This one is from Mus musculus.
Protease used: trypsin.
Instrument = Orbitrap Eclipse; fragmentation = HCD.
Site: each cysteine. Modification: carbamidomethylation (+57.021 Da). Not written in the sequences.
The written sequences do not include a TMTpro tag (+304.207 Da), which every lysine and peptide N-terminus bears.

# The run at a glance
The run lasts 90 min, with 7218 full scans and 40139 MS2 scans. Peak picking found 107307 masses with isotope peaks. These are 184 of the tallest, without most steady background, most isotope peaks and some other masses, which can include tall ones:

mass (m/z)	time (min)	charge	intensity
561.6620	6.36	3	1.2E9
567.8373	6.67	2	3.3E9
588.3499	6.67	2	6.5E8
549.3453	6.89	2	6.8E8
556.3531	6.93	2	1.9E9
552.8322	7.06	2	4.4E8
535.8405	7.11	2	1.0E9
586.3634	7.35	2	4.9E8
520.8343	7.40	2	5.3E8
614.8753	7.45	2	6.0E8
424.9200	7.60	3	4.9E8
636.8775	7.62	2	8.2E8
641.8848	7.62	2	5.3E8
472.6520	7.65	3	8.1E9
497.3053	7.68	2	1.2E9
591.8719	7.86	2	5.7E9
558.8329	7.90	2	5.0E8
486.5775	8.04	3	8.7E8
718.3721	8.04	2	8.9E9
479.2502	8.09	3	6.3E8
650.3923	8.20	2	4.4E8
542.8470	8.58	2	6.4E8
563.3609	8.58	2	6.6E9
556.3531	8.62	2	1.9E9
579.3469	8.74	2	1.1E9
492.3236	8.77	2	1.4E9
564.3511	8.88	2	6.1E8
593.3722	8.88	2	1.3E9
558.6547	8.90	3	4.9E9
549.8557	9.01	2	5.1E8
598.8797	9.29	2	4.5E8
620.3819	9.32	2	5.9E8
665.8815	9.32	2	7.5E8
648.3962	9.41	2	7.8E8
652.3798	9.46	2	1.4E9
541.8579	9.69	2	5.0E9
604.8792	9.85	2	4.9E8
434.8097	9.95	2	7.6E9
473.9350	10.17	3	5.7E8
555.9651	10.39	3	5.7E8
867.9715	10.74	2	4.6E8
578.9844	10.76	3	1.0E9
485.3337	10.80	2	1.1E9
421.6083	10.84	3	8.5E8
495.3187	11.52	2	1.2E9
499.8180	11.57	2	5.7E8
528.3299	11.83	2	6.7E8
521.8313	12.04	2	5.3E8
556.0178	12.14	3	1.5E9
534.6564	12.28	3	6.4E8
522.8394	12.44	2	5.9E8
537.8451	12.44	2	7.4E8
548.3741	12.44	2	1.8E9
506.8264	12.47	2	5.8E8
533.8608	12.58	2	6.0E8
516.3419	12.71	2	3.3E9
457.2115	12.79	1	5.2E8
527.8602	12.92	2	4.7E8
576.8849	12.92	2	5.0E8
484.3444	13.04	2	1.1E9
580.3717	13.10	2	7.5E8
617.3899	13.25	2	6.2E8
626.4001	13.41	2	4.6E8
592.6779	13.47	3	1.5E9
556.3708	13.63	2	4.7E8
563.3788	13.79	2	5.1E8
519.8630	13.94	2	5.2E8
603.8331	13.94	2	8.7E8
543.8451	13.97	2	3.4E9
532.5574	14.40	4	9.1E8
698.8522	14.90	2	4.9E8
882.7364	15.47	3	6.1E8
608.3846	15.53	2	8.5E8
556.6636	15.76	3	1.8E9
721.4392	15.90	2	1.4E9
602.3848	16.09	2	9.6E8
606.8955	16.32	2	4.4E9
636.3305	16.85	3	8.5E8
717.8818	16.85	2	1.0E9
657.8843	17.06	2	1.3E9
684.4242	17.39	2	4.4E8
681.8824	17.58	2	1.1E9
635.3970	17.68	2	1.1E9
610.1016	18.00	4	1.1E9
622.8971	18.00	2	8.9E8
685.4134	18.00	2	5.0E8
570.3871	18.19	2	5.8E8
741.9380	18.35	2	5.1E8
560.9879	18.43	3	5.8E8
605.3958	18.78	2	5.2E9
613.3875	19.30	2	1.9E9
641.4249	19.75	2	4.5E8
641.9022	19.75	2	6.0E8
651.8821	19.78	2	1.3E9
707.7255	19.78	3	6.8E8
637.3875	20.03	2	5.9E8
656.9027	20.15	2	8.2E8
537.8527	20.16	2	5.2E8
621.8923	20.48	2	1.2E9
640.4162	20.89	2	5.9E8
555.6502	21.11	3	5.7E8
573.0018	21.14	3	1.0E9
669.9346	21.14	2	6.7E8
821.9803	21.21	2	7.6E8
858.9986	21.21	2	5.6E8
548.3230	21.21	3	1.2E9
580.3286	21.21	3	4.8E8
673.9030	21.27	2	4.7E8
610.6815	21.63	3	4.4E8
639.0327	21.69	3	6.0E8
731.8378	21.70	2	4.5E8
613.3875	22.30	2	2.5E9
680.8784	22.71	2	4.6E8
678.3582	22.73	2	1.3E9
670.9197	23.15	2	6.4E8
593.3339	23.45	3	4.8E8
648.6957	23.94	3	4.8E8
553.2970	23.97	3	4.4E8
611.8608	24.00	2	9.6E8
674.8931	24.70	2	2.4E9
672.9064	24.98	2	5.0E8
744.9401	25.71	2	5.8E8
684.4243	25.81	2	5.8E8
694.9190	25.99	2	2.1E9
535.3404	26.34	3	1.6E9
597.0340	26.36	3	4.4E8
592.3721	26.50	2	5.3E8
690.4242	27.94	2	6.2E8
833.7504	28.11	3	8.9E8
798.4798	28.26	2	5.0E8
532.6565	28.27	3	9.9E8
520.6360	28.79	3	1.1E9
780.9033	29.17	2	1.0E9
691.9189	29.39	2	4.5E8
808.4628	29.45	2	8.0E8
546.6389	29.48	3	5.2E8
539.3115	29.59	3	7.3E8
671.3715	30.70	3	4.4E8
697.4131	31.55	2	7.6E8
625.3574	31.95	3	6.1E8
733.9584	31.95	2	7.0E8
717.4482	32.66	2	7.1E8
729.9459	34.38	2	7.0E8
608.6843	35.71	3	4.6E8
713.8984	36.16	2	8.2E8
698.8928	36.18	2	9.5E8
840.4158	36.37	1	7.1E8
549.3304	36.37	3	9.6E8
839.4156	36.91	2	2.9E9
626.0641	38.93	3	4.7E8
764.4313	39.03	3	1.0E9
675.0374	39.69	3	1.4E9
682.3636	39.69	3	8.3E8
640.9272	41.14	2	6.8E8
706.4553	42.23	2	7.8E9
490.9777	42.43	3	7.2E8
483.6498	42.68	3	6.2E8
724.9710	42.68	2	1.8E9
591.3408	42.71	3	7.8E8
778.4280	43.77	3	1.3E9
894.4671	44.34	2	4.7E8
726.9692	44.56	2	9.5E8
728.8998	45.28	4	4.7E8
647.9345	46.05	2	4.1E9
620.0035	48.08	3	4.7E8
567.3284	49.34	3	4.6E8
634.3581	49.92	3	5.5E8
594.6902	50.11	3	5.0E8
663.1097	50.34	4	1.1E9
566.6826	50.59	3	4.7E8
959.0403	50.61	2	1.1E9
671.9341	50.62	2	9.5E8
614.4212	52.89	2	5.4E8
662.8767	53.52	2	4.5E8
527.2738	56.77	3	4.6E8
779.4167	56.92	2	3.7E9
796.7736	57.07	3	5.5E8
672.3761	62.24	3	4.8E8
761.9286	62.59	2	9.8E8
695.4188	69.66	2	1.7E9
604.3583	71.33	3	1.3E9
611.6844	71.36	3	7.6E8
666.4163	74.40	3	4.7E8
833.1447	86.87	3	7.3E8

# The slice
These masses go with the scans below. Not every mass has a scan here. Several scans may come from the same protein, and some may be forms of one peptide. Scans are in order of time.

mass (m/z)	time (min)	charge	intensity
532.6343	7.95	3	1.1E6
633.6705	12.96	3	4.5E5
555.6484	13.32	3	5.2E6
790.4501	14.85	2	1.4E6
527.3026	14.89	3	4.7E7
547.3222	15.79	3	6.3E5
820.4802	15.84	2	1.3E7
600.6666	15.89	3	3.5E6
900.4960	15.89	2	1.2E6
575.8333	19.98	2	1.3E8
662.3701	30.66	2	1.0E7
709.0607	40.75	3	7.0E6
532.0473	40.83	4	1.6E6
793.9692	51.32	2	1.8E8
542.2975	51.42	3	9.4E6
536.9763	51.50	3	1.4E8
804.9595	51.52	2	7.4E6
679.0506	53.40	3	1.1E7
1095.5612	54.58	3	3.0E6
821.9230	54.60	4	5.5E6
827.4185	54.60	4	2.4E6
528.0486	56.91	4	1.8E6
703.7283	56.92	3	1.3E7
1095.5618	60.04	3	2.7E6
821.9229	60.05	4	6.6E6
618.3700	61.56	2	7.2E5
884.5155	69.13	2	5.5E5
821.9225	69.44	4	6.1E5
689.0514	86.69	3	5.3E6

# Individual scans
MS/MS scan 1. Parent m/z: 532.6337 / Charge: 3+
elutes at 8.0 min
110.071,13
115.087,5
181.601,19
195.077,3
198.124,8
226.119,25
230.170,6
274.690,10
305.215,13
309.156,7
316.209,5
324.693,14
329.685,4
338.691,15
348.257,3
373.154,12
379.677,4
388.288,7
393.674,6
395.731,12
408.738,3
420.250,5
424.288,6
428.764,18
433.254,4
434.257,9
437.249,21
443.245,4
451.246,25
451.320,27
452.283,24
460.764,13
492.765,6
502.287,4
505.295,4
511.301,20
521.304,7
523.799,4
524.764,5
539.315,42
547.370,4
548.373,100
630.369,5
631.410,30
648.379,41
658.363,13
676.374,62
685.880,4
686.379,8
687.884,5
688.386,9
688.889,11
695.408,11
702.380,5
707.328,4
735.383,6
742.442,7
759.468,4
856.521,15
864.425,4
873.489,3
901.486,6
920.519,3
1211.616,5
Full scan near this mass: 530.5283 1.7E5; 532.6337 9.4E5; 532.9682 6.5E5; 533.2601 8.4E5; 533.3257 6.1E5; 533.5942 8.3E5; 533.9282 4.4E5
Best hit: FSHPQM(ox)PK
Confidence in the match: very strong, 99%
Could also be: none close
From: T-complex protein 1 subunit epsilon (Cct5, P80316)
Ions assigned:
mz,ion
110.071,immonium H
198.124,int PQ-CO
226.119,int PQ
274.690,y2^2+
305.215,cleaved tag
329.685,b3-H2O^2+
338.691,b3^2+
373.154,int PQM(ox)
424.288,a1
428.764,y5-CH4SO^2+
451.246,b5^2+
451.320,y1
452.283,b1
460.764,y5^2+
511.301,prec-CH4SO^3+
521.304,b2-H2O
524.764,b6^2+
539.315,b2
548.373,y2
631.410,y3-CH4SO
648.379,a3
658.363,b3-H2O
676.374,b3
695.408,y3
759.468,y4-CH4SO
856.521,y5-CH4SO
873.489,a5
901.486,b5
920.519,y5

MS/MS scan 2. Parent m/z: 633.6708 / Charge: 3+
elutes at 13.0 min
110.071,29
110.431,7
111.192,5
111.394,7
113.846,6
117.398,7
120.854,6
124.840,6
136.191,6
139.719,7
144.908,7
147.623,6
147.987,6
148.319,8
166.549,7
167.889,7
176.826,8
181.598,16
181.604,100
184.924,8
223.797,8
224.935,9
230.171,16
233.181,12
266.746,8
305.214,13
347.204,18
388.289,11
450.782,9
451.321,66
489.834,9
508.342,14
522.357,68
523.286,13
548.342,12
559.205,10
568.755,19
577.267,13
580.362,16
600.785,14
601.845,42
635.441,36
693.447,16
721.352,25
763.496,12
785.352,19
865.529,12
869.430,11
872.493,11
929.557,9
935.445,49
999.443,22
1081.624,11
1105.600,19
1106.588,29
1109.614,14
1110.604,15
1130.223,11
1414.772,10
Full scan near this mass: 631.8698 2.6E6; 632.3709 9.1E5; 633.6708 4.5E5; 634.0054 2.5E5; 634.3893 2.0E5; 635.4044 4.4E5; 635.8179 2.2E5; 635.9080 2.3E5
Best hit: SMM(ox)DVDHQIAK
Confidence in the match: strong, 95%
Could also be: none close
From: T-complex protein 1 subunit epsilon (Cct5, P80316)
Ions assigned:
mz,ion
110.071,immonium H
305.214,cleaved tag
450.782,y5^2+
451.321,y1
522.357,y2
523.286,b2
568.755,b7^2+
635.441,y3
721.352,b4-CH4SO
763.496,y4
785.352,b4
935.445,b6-CH4SO
999.443,b6

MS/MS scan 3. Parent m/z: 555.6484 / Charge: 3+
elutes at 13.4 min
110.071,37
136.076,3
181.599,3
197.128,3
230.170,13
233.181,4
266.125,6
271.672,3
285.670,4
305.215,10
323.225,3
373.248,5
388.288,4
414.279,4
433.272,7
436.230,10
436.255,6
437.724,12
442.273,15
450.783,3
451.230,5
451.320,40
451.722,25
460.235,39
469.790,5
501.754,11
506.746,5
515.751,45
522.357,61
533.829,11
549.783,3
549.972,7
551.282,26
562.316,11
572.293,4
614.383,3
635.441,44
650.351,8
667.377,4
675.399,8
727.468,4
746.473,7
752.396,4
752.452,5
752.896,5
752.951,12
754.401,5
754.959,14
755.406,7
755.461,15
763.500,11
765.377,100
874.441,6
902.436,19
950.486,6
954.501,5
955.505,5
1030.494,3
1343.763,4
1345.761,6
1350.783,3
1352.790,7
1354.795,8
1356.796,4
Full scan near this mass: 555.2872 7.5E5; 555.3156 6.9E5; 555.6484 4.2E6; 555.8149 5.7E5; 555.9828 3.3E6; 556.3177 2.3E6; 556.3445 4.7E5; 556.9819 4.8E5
Compared with scan 2, the neutral mass is about 234.07 Da lighter. Shared peaks include that scan's y1, y2, y3, y4 and y5^2+. Shifted by that mass, divided by the ion's charge: that scan's b4 to 551.282 (b2 here), b6 to 765.377 (b4 here), b7^2+ to 451.722 (b5^2+ here).
Best hit: MDVDHQIAK
Confidence in the match: very strong, 99%
Could also be: none close
From: T-complex protein 1 subunit epsilon (Cct5, P80316)
Ions assigned:
mz,ion
110.071,immonium H
266.125,int HQ
305.215,cleaved tag
436.255,b1
442.273,y5-NH3^2+
450.783,y5^2+
451.320,y1
451.722,b5^2+
506.746,b6-H2O^2+
515.751,b6^2+
522.357,y2
549.972,prec-NH3^3+
551.282,b2
572.293,b7^2+
635.441,y3
650.351,b3
746.473,y4-NH3
763.500,y4
765.377,b4
874.441,a5
902.436,b5
1030.494,b6

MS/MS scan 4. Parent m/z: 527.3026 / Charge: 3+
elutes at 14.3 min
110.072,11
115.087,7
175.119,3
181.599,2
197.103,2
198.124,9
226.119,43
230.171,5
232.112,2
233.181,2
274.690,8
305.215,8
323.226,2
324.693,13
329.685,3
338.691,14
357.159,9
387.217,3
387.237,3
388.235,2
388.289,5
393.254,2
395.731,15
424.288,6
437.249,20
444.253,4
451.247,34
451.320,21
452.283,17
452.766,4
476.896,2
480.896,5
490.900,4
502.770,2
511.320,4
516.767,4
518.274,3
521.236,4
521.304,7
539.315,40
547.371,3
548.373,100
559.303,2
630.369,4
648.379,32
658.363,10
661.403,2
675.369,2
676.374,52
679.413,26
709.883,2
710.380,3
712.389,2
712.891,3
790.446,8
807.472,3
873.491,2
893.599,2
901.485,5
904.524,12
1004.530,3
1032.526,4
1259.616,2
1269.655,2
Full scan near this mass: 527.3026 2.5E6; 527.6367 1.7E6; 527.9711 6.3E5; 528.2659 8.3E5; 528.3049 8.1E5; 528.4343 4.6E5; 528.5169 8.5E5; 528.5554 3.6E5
Relative to scan 1, this peptide measures about 15.99 Da lighter. Recurring here: scan 1's b2, b3, b3^2+, b5, b5^2+, y1, y2 and y2^2+. Shifted by that mass, divided by the ion's charge: that scan's b6^2+ to 516.767, y3 to 679.413, y5 to 904.524, y5^2+ to 452.766.
Best hit: FSHPQMPK
Confidence in the match: very strong, 99%
Could also be: none close
From: T-complex protein 1 subunit epsilon (Cct5, P80316)
Ions assigned:
mz,ion
110.072,immonium H
198.124,int PQ-CO
226.119,int PQ
274.690,y2^2+
305.215,cleaved tag
329.685,b3-H2O^2+
338.691,b3^2+
357.159,int PQM
387.217,b4^2+
395.731,y4-NH3^2+
424.288,a1
444.253,y5-NH3^2+
451.247,b5^2+
451.320,y1
452.283,b1
452.766,y5^2+
511.320,a2
516.767,b6^2+
539.315,b2
548.373,y2
648.379,a3
658.363,b3-H2O
661.403,y3-H2O
676.374,b3
679.413,y3
790.446,y4-NH3
807.472,y4
873.491,a5
901.485,b5
904.524,y5
1004.530,a6
1032.526,b6

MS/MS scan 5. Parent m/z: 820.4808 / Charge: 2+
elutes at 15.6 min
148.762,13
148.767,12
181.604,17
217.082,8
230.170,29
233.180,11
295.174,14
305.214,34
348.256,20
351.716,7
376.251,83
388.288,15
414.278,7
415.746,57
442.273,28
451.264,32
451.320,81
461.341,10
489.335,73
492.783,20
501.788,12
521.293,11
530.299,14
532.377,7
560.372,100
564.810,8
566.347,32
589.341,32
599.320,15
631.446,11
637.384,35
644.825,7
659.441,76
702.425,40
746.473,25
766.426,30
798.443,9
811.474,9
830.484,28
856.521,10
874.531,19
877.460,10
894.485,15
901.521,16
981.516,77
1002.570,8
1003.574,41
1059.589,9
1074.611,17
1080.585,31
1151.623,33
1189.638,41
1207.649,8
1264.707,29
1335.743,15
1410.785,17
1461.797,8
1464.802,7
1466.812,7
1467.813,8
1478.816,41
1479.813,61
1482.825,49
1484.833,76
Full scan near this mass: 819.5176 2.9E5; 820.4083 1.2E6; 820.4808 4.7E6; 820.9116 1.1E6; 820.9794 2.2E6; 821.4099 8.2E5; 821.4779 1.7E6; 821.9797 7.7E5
Best hit: ALAVSQEADK
Confidence in the match: very strong, 99%
Could also be: none close
From: T-complex protein 1 subunit epsilon (Cct5, P80316)
Ions assigned:
mz,ion
305.214,cleaved tag
348.256,a1
376.251,b1
451.320,y1
461.341,a2
489.335,b2
532.377,a3
560.372,b3
566.347,y2
631.446,a4
637.384,y3
659.441,b4
746.473,b5
766.426,y4
811.474,prec-H2O^2+
856.521,b6-H2O
874.531,b6
877.460,y5-NH3
894.485,y5
981.516,y6
1003.574,b7
1074.611,b8
1080.585,y7
1151.623,y8
1189.638,b9
1264.707,y9

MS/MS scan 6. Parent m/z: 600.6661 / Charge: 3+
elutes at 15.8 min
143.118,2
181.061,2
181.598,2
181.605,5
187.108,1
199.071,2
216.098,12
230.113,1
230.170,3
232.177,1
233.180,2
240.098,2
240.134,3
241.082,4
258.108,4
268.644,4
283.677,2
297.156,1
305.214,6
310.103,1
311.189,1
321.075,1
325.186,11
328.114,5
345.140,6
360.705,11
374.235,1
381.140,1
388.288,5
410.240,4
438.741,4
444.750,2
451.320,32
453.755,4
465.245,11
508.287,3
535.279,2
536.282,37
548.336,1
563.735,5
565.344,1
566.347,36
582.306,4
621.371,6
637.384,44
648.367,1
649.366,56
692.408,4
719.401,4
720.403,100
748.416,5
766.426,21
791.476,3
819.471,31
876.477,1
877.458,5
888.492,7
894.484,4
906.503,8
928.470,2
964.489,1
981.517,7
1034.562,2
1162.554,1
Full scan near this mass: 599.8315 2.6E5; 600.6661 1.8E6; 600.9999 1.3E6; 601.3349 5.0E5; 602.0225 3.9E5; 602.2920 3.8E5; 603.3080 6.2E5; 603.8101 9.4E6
Relative to scan 5, the neutral mass is about 160.03 Da heavier. The peaks in common include scan 5's y1, y2, y3, y4, y5 and y6. Shifted by that mass: scan 5's b1 to 536.282 (b2 here), b2 to 649.366 (b3 here), b3 to 720.403 (b4 here), b4 to 819.471 (b5 here), b5 to 906.503 (b6 here).
Best hit: CALAVSQEADK
Confidence in the match: very strong, 99%
Could also be: none close
From: T-complex protein 1 subunit epsilon (Cct5, P80316)
Ions assigned:
mz,ion
187.108,int VS
216.098,int SQ
230.113,int QE-CO
240.098,int QE-H2O
258.108,int QE
283.677,y2^2+
305.214,cleaved tag
345.140,int SQE
438.741,y5-H2O^2+
451.320,y1
465.245,b1
508.287,a2
536.282,b2
548.336,y2-H2O
566.347,y2
621.371,a3
637.384,y3
649.366,b3
692.408,a4
720.403,b4
748.416,y4-H2O
766.426,y4
791.476,a5
819.471,b5
876.477,y5-H2O
877.458,y5-NH3
888.492,b6-H2O
894.484,y5
906.503,b6
964.489,y6-NH3
981.517,y6
1034.562,b7

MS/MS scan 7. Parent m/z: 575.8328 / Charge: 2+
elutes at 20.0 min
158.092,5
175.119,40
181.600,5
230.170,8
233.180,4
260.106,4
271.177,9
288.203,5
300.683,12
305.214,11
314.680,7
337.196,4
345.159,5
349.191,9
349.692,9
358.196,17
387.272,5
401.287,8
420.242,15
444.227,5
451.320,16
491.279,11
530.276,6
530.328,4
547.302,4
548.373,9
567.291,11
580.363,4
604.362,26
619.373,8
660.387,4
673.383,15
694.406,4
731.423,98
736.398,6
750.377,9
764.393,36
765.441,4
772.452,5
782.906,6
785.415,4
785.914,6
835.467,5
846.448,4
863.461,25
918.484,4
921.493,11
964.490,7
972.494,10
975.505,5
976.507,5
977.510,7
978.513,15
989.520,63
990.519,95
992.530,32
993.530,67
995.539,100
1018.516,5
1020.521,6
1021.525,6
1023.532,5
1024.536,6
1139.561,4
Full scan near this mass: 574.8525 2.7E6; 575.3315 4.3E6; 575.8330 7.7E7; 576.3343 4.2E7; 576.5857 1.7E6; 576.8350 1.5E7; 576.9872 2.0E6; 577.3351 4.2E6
Best hit: DALCVIR
Confidence in the match: very strong, 99%
Could also be: none close
From: T-complex protein 1 subunit epsilon (Cct5, P80316) (or a close relative)
Ions assigned:
mz,ion
158.092,y1-NH3
175.119,y1
271.177,y2-NH3
288.203,y2
305.214,cleaved tag
345.159,int ALC
387.272,y3
420.242,b1
444.227,int ALCV
491.279,b2
530.276,y4-NH3
547.302,y4
604.362,b3
660.387,y5
731.423,y6
736.398,a4
764.393,b4
835.467,a5
863.461,b5

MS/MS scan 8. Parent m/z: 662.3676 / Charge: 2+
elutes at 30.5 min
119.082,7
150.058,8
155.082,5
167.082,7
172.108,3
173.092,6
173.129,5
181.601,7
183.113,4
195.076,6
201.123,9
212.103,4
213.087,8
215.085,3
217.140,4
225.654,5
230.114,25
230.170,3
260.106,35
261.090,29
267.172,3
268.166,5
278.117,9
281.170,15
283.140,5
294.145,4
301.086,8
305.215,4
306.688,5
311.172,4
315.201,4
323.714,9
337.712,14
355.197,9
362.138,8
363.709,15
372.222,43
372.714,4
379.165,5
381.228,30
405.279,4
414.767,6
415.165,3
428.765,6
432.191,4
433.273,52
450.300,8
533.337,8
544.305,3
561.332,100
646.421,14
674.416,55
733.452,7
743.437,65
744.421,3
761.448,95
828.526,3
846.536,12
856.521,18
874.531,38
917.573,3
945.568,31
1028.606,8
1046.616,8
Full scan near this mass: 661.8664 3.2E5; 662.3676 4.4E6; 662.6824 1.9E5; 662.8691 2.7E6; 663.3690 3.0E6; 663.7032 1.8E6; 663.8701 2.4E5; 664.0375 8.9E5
Best hit: QQISLATQM
Confidence in the match: very strong, 99%
Could also be: none close
From: T-complex protein 1 subunit epsilon (Cct5, P80316)
Ions assigned:
mz,ion
150.058,y1
155.082,int AT-H2O
173.092,int AT
173.129,int IS-CO
183.113,int IS-H2O
201.123,int IS
212.103,int TQ-H2O
230.114,int TQ
260.106,y2-H2O
261.090,y2-NH3
278.117,y2
305.215,cleaved tag
362.138,y3-NH3
379.165,y3
405.279,a1
432.191,y4-H2O
433.273,b1
533.337,a2
544.305,b2-NH3
561.332,b2
646.421,a3
674.416,b3
733.452,a4
743.437,b4-H2O
744.421,b4-NH3
761.448,b4
846.536,a5
856.521,b5-H2O
874.531,b5
917.573,a6
945.568,b6
1028.606,b7-H2O
1046.616,b7

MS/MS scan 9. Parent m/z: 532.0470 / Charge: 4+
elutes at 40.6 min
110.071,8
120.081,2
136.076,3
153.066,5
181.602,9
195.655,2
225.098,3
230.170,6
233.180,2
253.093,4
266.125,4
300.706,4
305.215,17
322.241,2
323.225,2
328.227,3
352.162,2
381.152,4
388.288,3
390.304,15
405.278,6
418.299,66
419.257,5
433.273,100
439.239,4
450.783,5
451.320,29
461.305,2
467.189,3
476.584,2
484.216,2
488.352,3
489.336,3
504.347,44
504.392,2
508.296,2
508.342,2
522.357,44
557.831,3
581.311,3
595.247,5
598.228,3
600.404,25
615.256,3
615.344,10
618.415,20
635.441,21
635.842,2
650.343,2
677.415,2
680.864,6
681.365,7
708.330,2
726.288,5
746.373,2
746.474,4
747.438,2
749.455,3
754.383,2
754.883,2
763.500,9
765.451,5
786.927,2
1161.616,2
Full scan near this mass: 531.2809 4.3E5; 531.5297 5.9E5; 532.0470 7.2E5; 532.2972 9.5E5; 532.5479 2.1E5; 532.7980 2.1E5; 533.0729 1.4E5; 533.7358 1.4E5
Compared with scan 2, this peptide measures about 226.17 Da heavier. Recurring here: scan 2's y1, y2, y3, y4 and y5^2+.
Best hit: ILSM(ox)MDVDHQIAK
Confidence in the match: very strong, 98%
Could also be: none close
From: T-complex protein 1 subunit epsilon (Cct5, P80316)
Ions assigned:
mz,ion
110.071,immonium H
225.098,int DH-CO
253.093,int DH
266.125,int HQ
305.215,cleaved tag
352.162,int VDH
381.152,int DHQ
390.304,a1
418.299,b1
450.783,y5^2+
451.320,y1
467.189,int DVDH
504.347,y2-H2O
508.296,y6^2+
522.357,y2
557.831,y7^2+
600.404,b3-H2O
615.344,y8^2+
618.415,b3
635.441,y3
680.864,y9^2+
681.365,y9^2+ iso1
746.474,y4-NH3
747.438,b4-H2O
754.383,y10^2+
754.883,y10^2+ iso1
763.500,y4
765.451,b4
1161.616,b8-CH4SO

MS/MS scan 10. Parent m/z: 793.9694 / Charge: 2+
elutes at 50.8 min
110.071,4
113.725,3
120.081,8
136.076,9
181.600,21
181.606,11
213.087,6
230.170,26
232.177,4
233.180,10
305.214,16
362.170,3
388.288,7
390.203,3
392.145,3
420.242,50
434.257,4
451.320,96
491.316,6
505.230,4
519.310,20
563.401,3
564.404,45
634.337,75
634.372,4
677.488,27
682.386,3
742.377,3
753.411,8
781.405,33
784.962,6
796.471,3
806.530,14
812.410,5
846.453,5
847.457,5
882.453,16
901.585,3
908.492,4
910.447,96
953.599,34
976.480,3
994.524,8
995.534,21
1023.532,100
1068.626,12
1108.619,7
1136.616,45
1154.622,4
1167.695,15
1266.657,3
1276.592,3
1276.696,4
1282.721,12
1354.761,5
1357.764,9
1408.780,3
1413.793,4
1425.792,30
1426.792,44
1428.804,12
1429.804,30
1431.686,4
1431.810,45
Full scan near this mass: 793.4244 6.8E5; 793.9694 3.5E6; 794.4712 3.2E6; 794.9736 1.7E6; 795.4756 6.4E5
Best hit: DVDFELIK
Confidence in the match: very strong, 99%
Could also be: none close
From: T-complex protein 1 subunit epsilon (Cct5, P80316)
Ions assigned:
mz,ion
120.081,immonium F
305.214,cleaved tag
362.170,int VDF
390.203,int FEL
392.145,int DFE
420.242,b1
451.320,y1
491.316,a2
505.230,int DFEL
519.310,b2
564.404,y2
634.337,b3
677.488,y3
753.411,a4
781.405,b4
784.962,prec-H2O^2+
806.530,y4
882.453,a5
910.447,b5
953.599,y5
995.534,a6
1023.532,b6
1068.626,y6
1108.619,a7
1136.616,b7
1167.695,y7

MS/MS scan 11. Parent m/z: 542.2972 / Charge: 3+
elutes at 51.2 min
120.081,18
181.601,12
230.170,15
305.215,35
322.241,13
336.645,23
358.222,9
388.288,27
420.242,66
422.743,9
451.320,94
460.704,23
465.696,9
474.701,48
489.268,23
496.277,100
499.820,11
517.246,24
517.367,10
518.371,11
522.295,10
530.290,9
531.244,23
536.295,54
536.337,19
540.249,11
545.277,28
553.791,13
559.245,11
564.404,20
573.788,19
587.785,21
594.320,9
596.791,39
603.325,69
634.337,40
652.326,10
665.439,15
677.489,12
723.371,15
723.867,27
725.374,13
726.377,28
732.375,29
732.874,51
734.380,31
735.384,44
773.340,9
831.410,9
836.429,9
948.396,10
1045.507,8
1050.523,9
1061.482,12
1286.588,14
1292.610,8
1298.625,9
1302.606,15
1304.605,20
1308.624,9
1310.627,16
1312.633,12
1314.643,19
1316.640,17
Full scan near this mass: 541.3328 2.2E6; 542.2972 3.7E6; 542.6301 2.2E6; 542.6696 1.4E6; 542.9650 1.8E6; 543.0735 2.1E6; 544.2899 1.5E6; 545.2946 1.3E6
Best hit: not identified

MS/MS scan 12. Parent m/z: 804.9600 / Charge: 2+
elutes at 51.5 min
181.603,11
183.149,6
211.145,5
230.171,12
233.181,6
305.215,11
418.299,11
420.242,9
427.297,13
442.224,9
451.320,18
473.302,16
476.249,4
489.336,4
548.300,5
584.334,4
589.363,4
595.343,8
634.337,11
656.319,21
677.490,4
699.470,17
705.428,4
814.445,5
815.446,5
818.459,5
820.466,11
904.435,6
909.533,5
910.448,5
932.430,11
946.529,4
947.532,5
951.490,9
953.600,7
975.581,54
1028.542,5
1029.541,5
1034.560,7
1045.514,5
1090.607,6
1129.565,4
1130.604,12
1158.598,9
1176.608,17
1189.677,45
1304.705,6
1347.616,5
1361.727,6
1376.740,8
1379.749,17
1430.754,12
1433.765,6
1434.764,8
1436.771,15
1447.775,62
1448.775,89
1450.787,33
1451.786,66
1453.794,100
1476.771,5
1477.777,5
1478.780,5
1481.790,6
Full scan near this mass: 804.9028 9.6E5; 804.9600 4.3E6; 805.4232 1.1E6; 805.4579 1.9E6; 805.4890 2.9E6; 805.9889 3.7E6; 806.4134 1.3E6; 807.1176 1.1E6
Compared with scan 10, this peptide measures about 21.98 Da heavier. Shared peaks include that scan's b1, b3, y1 and y3. Shifted by that mass: that scan's b5 to 932.430, b6 to 1045.514, b7 to 1158.598, y5 to 975.581, y6 to 1090.607.
Best hit: DVDFELIK plus a sodium ion in place of a proton (+21.982 Da), site not determined
Confidence in the match: strong, 90%
Could also be: none close
From: T-complex protein 1 subunit epsilon (Cct5, P80316)
Ions assigned:
mz,ion
305.215,cleaved tag
420.242,b1
451.320,y1
595.343,y7^2+
634.337,b3
677.490,y3
904.435,a5
932.430,b5
975.581,y5
1045.514,b6
1090.607,y6
1130.604,a7
1158.598,b7
1189.677,y7

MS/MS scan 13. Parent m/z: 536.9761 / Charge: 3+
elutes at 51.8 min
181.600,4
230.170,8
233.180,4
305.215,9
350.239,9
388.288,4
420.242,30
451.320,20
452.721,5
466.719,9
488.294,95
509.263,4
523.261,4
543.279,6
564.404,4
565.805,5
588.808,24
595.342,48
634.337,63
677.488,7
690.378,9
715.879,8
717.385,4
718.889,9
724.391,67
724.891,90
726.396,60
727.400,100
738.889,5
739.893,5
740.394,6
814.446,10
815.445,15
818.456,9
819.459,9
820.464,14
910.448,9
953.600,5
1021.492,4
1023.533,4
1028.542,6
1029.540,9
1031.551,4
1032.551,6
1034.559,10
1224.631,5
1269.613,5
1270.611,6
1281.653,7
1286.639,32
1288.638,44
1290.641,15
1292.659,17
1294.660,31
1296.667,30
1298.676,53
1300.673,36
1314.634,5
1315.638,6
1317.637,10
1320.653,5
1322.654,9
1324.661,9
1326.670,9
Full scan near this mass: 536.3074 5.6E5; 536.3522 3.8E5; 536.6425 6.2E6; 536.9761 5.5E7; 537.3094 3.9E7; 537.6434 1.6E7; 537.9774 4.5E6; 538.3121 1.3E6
The same neutral mass as scan 12, in a different charge state and at about the same time. The peaks in common include scan 12's b1, b3, y1, y3 and y7^2+.
Best hit: DVDFELIK with a sodium ion in place of a proton (+21.982 Da) (unlocalised)
Confidence in the match: strong, 90%
Could also be: none close
From: T-complex protein 1 subunit epsilon (Cct5, P80316)
Ions assigned:
mz,ion
305.215,cleaved tag
420.242,b1
451.320,y1
488.294,y5^2+
564.404,y2
595.342,y7^2+
634.337,b3
677.488,y3

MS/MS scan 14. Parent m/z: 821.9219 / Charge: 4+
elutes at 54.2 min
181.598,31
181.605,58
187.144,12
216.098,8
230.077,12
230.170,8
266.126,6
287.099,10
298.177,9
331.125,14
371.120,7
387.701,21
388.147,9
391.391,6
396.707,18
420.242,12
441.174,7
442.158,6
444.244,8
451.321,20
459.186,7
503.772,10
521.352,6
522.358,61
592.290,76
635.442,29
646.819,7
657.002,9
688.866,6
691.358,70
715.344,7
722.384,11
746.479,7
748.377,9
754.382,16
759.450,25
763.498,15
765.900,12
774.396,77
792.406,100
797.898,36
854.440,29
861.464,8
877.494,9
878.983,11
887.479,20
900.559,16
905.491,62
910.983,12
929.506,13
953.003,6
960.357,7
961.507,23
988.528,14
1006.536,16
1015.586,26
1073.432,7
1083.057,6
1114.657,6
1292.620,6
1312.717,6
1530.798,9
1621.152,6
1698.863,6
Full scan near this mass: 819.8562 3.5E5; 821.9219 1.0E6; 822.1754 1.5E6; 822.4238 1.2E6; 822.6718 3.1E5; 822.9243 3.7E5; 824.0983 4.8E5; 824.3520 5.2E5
Relative to scan 9, this peptide measures about 1159.50 Da heavier. Recurring here: that scan's y1, y2, y3, y4 and y10^2+.
Best hit: DGDVTITNDGATILSMM(ox)DVDHQIAK
Confidence in the match: strong, 85%
Could also be: DGDVTITNDGATILSM(ox)MDVDHQIAK - very weak, 15%
The site of the modification is ambiguous.
From: T-complex protein 1 subunit epsilon (Cct5, P80316)
Ions assigned for the first candidate:
mz,ion
216.098,int TN
230.077,int ND
266.126,int HQ
287.099,int NDG
331.125,int TND
388.147,int TNDG
420.242,b1
451.321,y1
522.358,y2
592.290,b3
635.442,y3
688.866,y9^2+
691.358,b4
722.384,y10-CH4SO^2+
746.479,y4-NH3
754.382,y10^2+
763.498,y4
765.900,y11-CH4SO^2+
774.396,b5-H2O
792.406,b5
797.898,y11^2+
854.440,y12^2+
877.494,a6
878.983,y13-CH4SO^2+
887.479,b6-H2O
900.559,y5
905.491,b6
910.983,y13^2+
929.506,y14-CH4SO^2+
961.507,y14^2+
988.528,b7-H2O
1006.536,b7
1015.586,y6
1083.057,y17^2+
1114.657,y7
1292.620,b10
1312.717,y9-CH4SO
1530.798,y11-CH4SO

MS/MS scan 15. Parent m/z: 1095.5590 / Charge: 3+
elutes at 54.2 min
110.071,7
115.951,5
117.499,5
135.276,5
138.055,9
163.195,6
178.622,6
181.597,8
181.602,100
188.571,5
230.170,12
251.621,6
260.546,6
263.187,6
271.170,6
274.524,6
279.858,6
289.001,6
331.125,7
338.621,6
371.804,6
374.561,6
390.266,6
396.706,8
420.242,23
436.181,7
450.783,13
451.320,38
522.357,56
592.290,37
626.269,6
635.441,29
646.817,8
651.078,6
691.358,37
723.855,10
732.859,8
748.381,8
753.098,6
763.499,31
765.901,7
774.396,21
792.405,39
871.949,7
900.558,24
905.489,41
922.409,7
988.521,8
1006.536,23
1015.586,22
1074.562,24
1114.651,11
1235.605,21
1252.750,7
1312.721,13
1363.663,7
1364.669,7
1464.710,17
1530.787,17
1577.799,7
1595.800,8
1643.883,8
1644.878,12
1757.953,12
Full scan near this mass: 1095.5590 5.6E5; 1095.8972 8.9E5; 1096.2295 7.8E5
Same neutral mass as scan 14, at another charge and at about the same time. Shared peaks include scan 14's b7, y1, y2, y3, y4, y5, y6 and y7.
Best hit: DGDVTITNDGATILSMM(ox)DVDHQIAK
Confidence in the match: weak, 50%
Could also be: DGDVTITNDGATILSM(ox)MDVDHQIAK - weak, 50%
The site of the modification is ambiguous.
From: T-complex protein 1 subunit epsilon (Cct5, P80316)
Ions assigned for the first candidate:
mz,ion
110.071,immonium H
331.125,int TND
420.242,b1
450.783,y5^2+
451.320,y1
522.357,y2
592.290,b3
635.441,y3
691.358,b4
763.499,y4
774.396,b5-H2O
792.405,b5
900.558,y5
905.489,b6
988.521,b7-H2O
1006.536,b7
1015.586,y6
1114.651,y7
1235.605,b9
1312.721,y9-CH4SO
1363.663,b11
1364.669,b11 iso1
1464.710,b12
1530.787,y11-CH4SO
1577.799,b13
1643.883,y12-CH4SO
1644.878,y12-CH4SO iso1

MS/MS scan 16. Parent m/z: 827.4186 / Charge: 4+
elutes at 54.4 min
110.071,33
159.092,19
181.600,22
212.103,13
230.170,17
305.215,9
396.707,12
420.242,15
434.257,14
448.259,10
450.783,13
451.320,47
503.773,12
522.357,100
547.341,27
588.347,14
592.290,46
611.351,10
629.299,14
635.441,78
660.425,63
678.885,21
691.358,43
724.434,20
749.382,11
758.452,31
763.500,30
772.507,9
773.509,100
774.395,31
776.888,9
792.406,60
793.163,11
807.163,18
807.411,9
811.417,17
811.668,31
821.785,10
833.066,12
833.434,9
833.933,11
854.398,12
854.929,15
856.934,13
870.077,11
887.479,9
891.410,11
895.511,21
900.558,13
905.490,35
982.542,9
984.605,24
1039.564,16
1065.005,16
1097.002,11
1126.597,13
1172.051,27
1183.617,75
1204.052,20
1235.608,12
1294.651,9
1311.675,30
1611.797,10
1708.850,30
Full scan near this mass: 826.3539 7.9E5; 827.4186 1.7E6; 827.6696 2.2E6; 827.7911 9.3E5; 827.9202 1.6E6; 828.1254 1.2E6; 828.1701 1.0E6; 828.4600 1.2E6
Best hit: DGDVTITNDGATILSMM(ox)DVDHQIAK and a sodium ion in place of a proton (+21.982 Da), position not fixed by the fragments
Confidence in the match: very weak, 20%
Could also be: DGDVTITNDGATILSM(ox)MDVDHQIAK and a sodium ion in place of a proton (+21.982 Da), position not fixed by the fragments - very weak, 15%
The site of the modification is ambiguous.
From: T-complex protein 1 subunit epsilon (Cct5, P80316), if the peptide is right
Ions assigned for the first candidate:
mz,ion
110.071,immonium H
305.215,cleaved tag
420.242,b1
450.783,y5^2+
451.320,y1
522.357,y2
592.290,b3
635.441,y3
691.358,b4
763.500,y4
774.395,b5-H2O
792.406,b5
811.417,prec-CH4SO^4+
811.668,prec-CH4SO^4+ iso1
887.479,b6-H2O
900.558,y5
905.490,b6
1235.608,b9

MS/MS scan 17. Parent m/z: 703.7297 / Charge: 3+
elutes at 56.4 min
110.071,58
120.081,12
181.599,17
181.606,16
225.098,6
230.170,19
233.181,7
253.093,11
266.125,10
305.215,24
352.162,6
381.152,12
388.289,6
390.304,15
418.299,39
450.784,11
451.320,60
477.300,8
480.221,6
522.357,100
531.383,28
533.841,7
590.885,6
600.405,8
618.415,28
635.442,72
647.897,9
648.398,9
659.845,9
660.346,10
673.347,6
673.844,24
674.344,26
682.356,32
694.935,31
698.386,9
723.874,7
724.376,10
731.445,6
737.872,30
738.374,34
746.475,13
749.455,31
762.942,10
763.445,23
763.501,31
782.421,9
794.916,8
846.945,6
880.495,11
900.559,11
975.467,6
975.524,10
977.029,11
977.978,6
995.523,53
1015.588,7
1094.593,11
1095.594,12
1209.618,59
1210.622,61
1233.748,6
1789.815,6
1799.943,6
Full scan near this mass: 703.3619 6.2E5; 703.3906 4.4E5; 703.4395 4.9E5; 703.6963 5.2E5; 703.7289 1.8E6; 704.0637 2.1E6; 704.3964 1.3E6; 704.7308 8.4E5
Against scan 9, the neutral mass is about 15.99 Da lighter. Shared peaks include scan 9's b1, b3, y1, y2, y3, y4 and y5^2+. Shifted by that mass: that scan's b4 to 749.455.
Best hit: ILSMMDVDHQIAK
Confidence in the match: very strong, 99%
Could also be: none close
From: T-complex protein 1 subunit epsilon (Cct5, P80316)
Ions assigned:
mz,ion
110.071,immonium H
225.098,int DH-CO
253.093,int DH
266.125,int HQ
305.215,cleaved tag
352.162,int VDH
381.152,int DHQ
390.304,a1
418.299,b1
450.784,y5^2+
451.320,y1
480.221,int VDHQ
522.357,y2
531.383,b2
600.405,b3-H2O
618.415,b3
635.442,y3
673.844,b9^2+
674.344,b9^2+ iso1
731.445,b4-H2O
737.872,b10^2+
738.374,b10^2+ iso1
746.475,y4-NH3
749.455,b4
763.501,y4
880.495,b5
900.559,y5
995.523,b6
1015.588,y6
1094.593,b7
1095.594,b7 iso1
1209.618,b8
1210.622,b8 iso1

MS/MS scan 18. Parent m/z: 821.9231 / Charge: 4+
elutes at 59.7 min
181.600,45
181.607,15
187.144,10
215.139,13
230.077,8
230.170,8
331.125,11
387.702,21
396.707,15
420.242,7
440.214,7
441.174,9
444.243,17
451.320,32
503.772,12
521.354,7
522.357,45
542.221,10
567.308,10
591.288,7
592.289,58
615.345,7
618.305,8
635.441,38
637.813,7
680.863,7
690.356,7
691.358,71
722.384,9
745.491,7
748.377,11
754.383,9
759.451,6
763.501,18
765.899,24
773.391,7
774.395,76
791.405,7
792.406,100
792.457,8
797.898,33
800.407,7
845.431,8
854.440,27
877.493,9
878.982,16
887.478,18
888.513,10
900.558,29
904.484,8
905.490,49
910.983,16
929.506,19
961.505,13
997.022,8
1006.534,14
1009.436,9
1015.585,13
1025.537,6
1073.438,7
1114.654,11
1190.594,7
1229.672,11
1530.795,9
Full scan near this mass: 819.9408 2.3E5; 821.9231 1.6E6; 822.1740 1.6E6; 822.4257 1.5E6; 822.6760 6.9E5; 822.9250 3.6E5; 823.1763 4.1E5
Same precursor as scan 14, but 6 min later. A modification may sit on another residue here, which would move the fragments between the two sites. Recurring here: that scan's y5, y6, y7, y10^2+, y11^2+, y12^2+, y13^2+ and y14^2+.
Best hit: DGDVTITNDGATILSM(ox)MDVDHQIAK
Confidence in the match: strong, 90%
Could also be: DGDVTITNDGATILSMM(ox)DVDHQIAK - very weak, 10%
The site of the modification is ambiguous.
From: T-complex protein 1 subunit epsilon (Cct5, P80316)
Ions assigned for the first candidate:
mz,ion
187.144,int TI-CO
215.139,int TI
230.077,int ND
331.125,int TND
420.242,b1
451.320,y1
522.357,y2
592.289,b3
615.345,y8^2+
635.441,y3
680.863,y9^2+
691.358,b4
722.384,y10-CH4SO^2+
745.491,y4-H2O
754.383,y10^2+
763.501,y4
765.899,y11-CH4SO^2+
774.395,b5-H2O
792.406,b5
797.898,y11^2+
845.431,y12-H2O^2+
854.440,y12^2+
877.493,a6
878.982,y13-CH4SO^2+
887.478,b6-H2O
900.558,y5
905.490,b6
910.983,y13^2+
929.506,y14-CH4SO^2+
961.505,y14^2+
997.022,y15^2+
1006.534,b7
1015.585,y6
1025.537,y16^2+
1114.654,y7
1190.594,y19^2+
1229.672,y8
1530.795,y11-CH4SO

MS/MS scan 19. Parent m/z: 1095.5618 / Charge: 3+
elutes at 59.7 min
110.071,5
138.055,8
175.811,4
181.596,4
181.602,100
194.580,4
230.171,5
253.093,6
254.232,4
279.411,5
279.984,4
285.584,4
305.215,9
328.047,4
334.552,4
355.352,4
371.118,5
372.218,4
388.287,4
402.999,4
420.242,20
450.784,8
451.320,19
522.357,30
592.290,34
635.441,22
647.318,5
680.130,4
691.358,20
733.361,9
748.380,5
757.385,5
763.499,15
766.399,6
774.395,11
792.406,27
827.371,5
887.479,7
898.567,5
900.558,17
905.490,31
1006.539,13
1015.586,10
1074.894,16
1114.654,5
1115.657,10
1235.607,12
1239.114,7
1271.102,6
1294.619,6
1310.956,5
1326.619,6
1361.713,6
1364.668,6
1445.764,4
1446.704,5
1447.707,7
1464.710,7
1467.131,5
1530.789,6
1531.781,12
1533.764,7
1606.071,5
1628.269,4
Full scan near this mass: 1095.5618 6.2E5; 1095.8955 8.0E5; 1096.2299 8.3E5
Best hit: DGDVTITNDGATILSMM(ox)DVDHQIAK
Confidence in the match: weak, 50%
Could also be: DGDVTITNDGATILSM(ox)MDVDHQIAK - weak, 50%
The site of the modification is ambiguous.
From: T-complex protein 1 subunit epsilon (Cct5, P80316)
Ions assigned for the first candidate:
mz,ion
110.071,immonium H
253.093,int DH
305.215,cleaved tag
420.242,b1
450.784,y5^2+
451.320,y1
522.357,y2
592.290,b3
635.441,y3
691.358,b4
763.499,y4
774.395,b5-H2O
792.406,b5
887.479,b6-H2O
900.558,y5
905.490,b6
1006.539,b7
1015.586,y6
1114.654,y7
1235.607,b9
1446.704,b12-H2O
1447.707,b12-H2O iso1
1464.710,b12
1530.789,y11-CH4SO

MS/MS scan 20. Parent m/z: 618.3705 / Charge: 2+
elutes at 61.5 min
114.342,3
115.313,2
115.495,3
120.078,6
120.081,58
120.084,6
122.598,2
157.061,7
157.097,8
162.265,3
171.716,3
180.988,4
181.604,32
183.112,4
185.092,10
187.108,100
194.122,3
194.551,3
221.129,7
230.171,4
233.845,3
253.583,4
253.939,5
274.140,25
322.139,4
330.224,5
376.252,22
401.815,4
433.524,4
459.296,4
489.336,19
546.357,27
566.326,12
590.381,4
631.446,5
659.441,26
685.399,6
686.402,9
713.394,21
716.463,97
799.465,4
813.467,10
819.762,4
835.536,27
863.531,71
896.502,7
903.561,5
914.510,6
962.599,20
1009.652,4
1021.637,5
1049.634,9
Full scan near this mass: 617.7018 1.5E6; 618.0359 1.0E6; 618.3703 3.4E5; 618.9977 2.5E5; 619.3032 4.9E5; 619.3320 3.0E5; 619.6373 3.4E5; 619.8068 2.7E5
Best hit: ALGLGFVSPA
Confidence in the match: very strong, 99%
Could also be: none close
From: ATP synthase mitochondrial F1 complex assembly factor 1 (Atpaf1, Q811I0)
Ions assigned:
mz,ion
120.081,immonium F
157.097,int SP-CO
185.092,int SP
187.108,y2
274.140,y3
376.252,b1
489.336,b2
546.357,b3
631.446,a4
659.441,b4
716.463,b5
835.536,a6
863.531,b6
962.599,b7
1021.637,a8
1049.634,b8

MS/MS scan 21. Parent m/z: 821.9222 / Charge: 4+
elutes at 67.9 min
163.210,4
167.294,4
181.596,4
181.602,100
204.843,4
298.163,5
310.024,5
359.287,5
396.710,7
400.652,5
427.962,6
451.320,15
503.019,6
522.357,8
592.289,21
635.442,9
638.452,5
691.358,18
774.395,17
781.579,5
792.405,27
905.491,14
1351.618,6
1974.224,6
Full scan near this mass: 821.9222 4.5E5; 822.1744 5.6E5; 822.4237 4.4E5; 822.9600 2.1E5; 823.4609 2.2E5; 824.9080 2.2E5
Best hit: DGDVTITNDGATILSMM(ox)DVDHQIAK
Confidence in the match: weak, 45%
Could also be: DGDVTITNDGATILSM(ox)MDVDHQIAK - weak, 40%
The site of the modification is ambiguous.
From: T-complex protein 1 subunit epsilon (Cct5, P80316)
Ions assigned for the first candidate:
mz,ion
451.320,y1
522.357,y2
592.289,b3
635.442,y3
691.358,b4
774.395,b5-H2O
792.405,b5
905.491,b6

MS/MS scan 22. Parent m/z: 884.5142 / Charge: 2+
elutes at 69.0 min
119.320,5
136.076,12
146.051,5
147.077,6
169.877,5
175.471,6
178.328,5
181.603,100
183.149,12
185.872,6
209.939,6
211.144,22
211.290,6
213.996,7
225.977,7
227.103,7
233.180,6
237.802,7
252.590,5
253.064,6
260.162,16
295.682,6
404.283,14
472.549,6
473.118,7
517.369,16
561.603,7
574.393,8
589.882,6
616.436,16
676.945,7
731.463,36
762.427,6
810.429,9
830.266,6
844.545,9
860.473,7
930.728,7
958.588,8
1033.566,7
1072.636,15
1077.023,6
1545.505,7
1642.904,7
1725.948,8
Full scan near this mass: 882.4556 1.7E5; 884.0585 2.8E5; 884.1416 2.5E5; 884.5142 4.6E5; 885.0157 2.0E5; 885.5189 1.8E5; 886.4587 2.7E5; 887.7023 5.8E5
Best hit: VLVDINNPEPLIQ
Confidence in the match: very strong, 99%
Could also be: none close
From: T-complex protein 1 subunit epsilon (Cct5, P80316)
Ions assigned:
mz,ion
147.077,y1
260.162,y2
404.283,b1
517.369,b2
616.436,b3
731.463,b4
810.429,y7
844.545,b5
958.588,b6
1072.636,b7

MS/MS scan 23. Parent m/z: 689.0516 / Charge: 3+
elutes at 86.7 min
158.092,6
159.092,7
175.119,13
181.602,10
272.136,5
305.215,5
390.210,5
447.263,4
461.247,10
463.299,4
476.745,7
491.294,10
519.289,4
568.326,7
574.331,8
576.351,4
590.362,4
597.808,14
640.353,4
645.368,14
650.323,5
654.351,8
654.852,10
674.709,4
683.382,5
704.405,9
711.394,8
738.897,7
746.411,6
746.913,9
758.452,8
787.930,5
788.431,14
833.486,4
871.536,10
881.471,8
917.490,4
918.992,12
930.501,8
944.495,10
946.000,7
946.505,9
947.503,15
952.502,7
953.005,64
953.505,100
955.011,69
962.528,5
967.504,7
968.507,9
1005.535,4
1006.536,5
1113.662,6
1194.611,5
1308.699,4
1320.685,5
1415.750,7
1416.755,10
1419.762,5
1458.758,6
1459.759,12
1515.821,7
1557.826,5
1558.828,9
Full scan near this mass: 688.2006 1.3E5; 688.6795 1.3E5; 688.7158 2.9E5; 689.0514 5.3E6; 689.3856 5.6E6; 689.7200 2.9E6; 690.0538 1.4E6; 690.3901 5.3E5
Best hit: WVGGPEIELIAIATGGR with a sodium ion in place of a proton (+21.982 Da) (unlocalised)
Confidence in the match: strong, 90%
Could also be: none close
From: T-complex protein 1 subunit epsilon (Cct5, P80316)
Ions assigned:
mz,ion
158.092,y1-NH3
159.092,immonium W
175.119,y1
272.136,y3-NH3
305.215,cleaved tag
390.210,y4
461.247,y5
463.299,a1
491.294,b1
574.331,y6
590.362,b2
645.368,y7
683.382,prec-NH3^3+
704.405,b4
758.452,y8
787.930,y16^2+
871.536,y9
1113.662,y11
1194.611,b8
1458.758,y15-NH3
1557.826,y16-NH3
1558.828,y16-NH3 iso1

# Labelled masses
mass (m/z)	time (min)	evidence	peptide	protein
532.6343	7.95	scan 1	FSHPQM(ox)PK	Cct5
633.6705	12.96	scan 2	SMM(ox)DVDHQIAK	Cct5
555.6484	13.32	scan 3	MDVDHQIAK	Cct5
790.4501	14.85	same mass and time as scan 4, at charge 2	FSHPQMPK	Cct5
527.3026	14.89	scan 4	FSHPQMPK	Cct5
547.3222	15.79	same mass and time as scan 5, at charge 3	ALAVSQEADK	Cct5
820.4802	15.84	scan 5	ALAVSQEADK	Cct5
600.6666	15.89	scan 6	CALAVSQEADK	Cct5
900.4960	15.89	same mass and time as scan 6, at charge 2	CALAVSQEADK	Cct5
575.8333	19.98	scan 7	DALCVIR	Cct5 (or a close relative)
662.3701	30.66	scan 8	QQISLATQM	Cct5
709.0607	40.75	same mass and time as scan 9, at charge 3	ILSM(ox)MDVDHQIAK	Cct5
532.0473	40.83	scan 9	ILSM(ox)MDVDHQIAK	Cct5
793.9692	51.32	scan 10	DVDFELIK	Cct5
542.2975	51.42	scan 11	unknown	-
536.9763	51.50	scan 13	DVDFELIK and a sodium ion in place of a proton (+21.982 Da), position not fixed by the fragments	Cct5
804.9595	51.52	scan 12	DVDFELIK and a sodium ion in place of a proton (+21.982 Da), position not fixed by the fragments	Cct5
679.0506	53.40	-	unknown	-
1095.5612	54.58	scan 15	DGDVTITNDGATILSMM(ox)DVDHQIAK (site uncertain)	Cct5
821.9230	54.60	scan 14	DGDVTITNDGATILSMM(ox)DVDHQIAK (site uncertain)	Cct5
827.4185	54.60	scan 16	DGDVTITNDGATILSMM(ox)DVDHQIAK with a sodium ion in place of a proton (+21.982 Da) (unlocalised) (only a guess)	Cct5, if the peptide is right
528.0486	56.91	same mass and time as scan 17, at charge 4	ILSMMDVDHQIAK	Cct5
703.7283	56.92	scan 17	ILSMMDVDHQIAK	Cct5
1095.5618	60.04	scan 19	DGDVTITNDGATILSMM(ox)DVDHQIAK (site uncertain)	Cct5
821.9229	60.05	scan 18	DGDVTITNDGATILSM(ox)MDVDHQIAK (site uncertain)	Cct5
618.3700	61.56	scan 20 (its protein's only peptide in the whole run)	ALGLGFVSPA	Atpaf1 (rests on one peptide)
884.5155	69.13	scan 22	VLVDINNPEPLIQ	Cct5
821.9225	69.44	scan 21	DGDVTITNDGATILSMM(ox)DVDHQIAK (site uncertain)	Cct5
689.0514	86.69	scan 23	WVGGPEIELIAIATGGR plus a sodium ion in place of a proton (+21.982 Da), site not determined	Cct5

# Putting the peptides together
- Scans 1, 2, 3, 4, 5, 6, 7, 8, 9, 10, 12, 13, 14, 15, 17, 18, 19, 21, 22 and 23: 12 peptides of T-complex protein 1 subunit epsilon (Cct5, P80316). These scans cover residues 65-89, 155-167, 203-210, 234-241, 324-340, 404-410, 429-439 and 515-523 of its 541 residues. 1 of the peptides could also come from a close relative. Scan 16 may belong here too.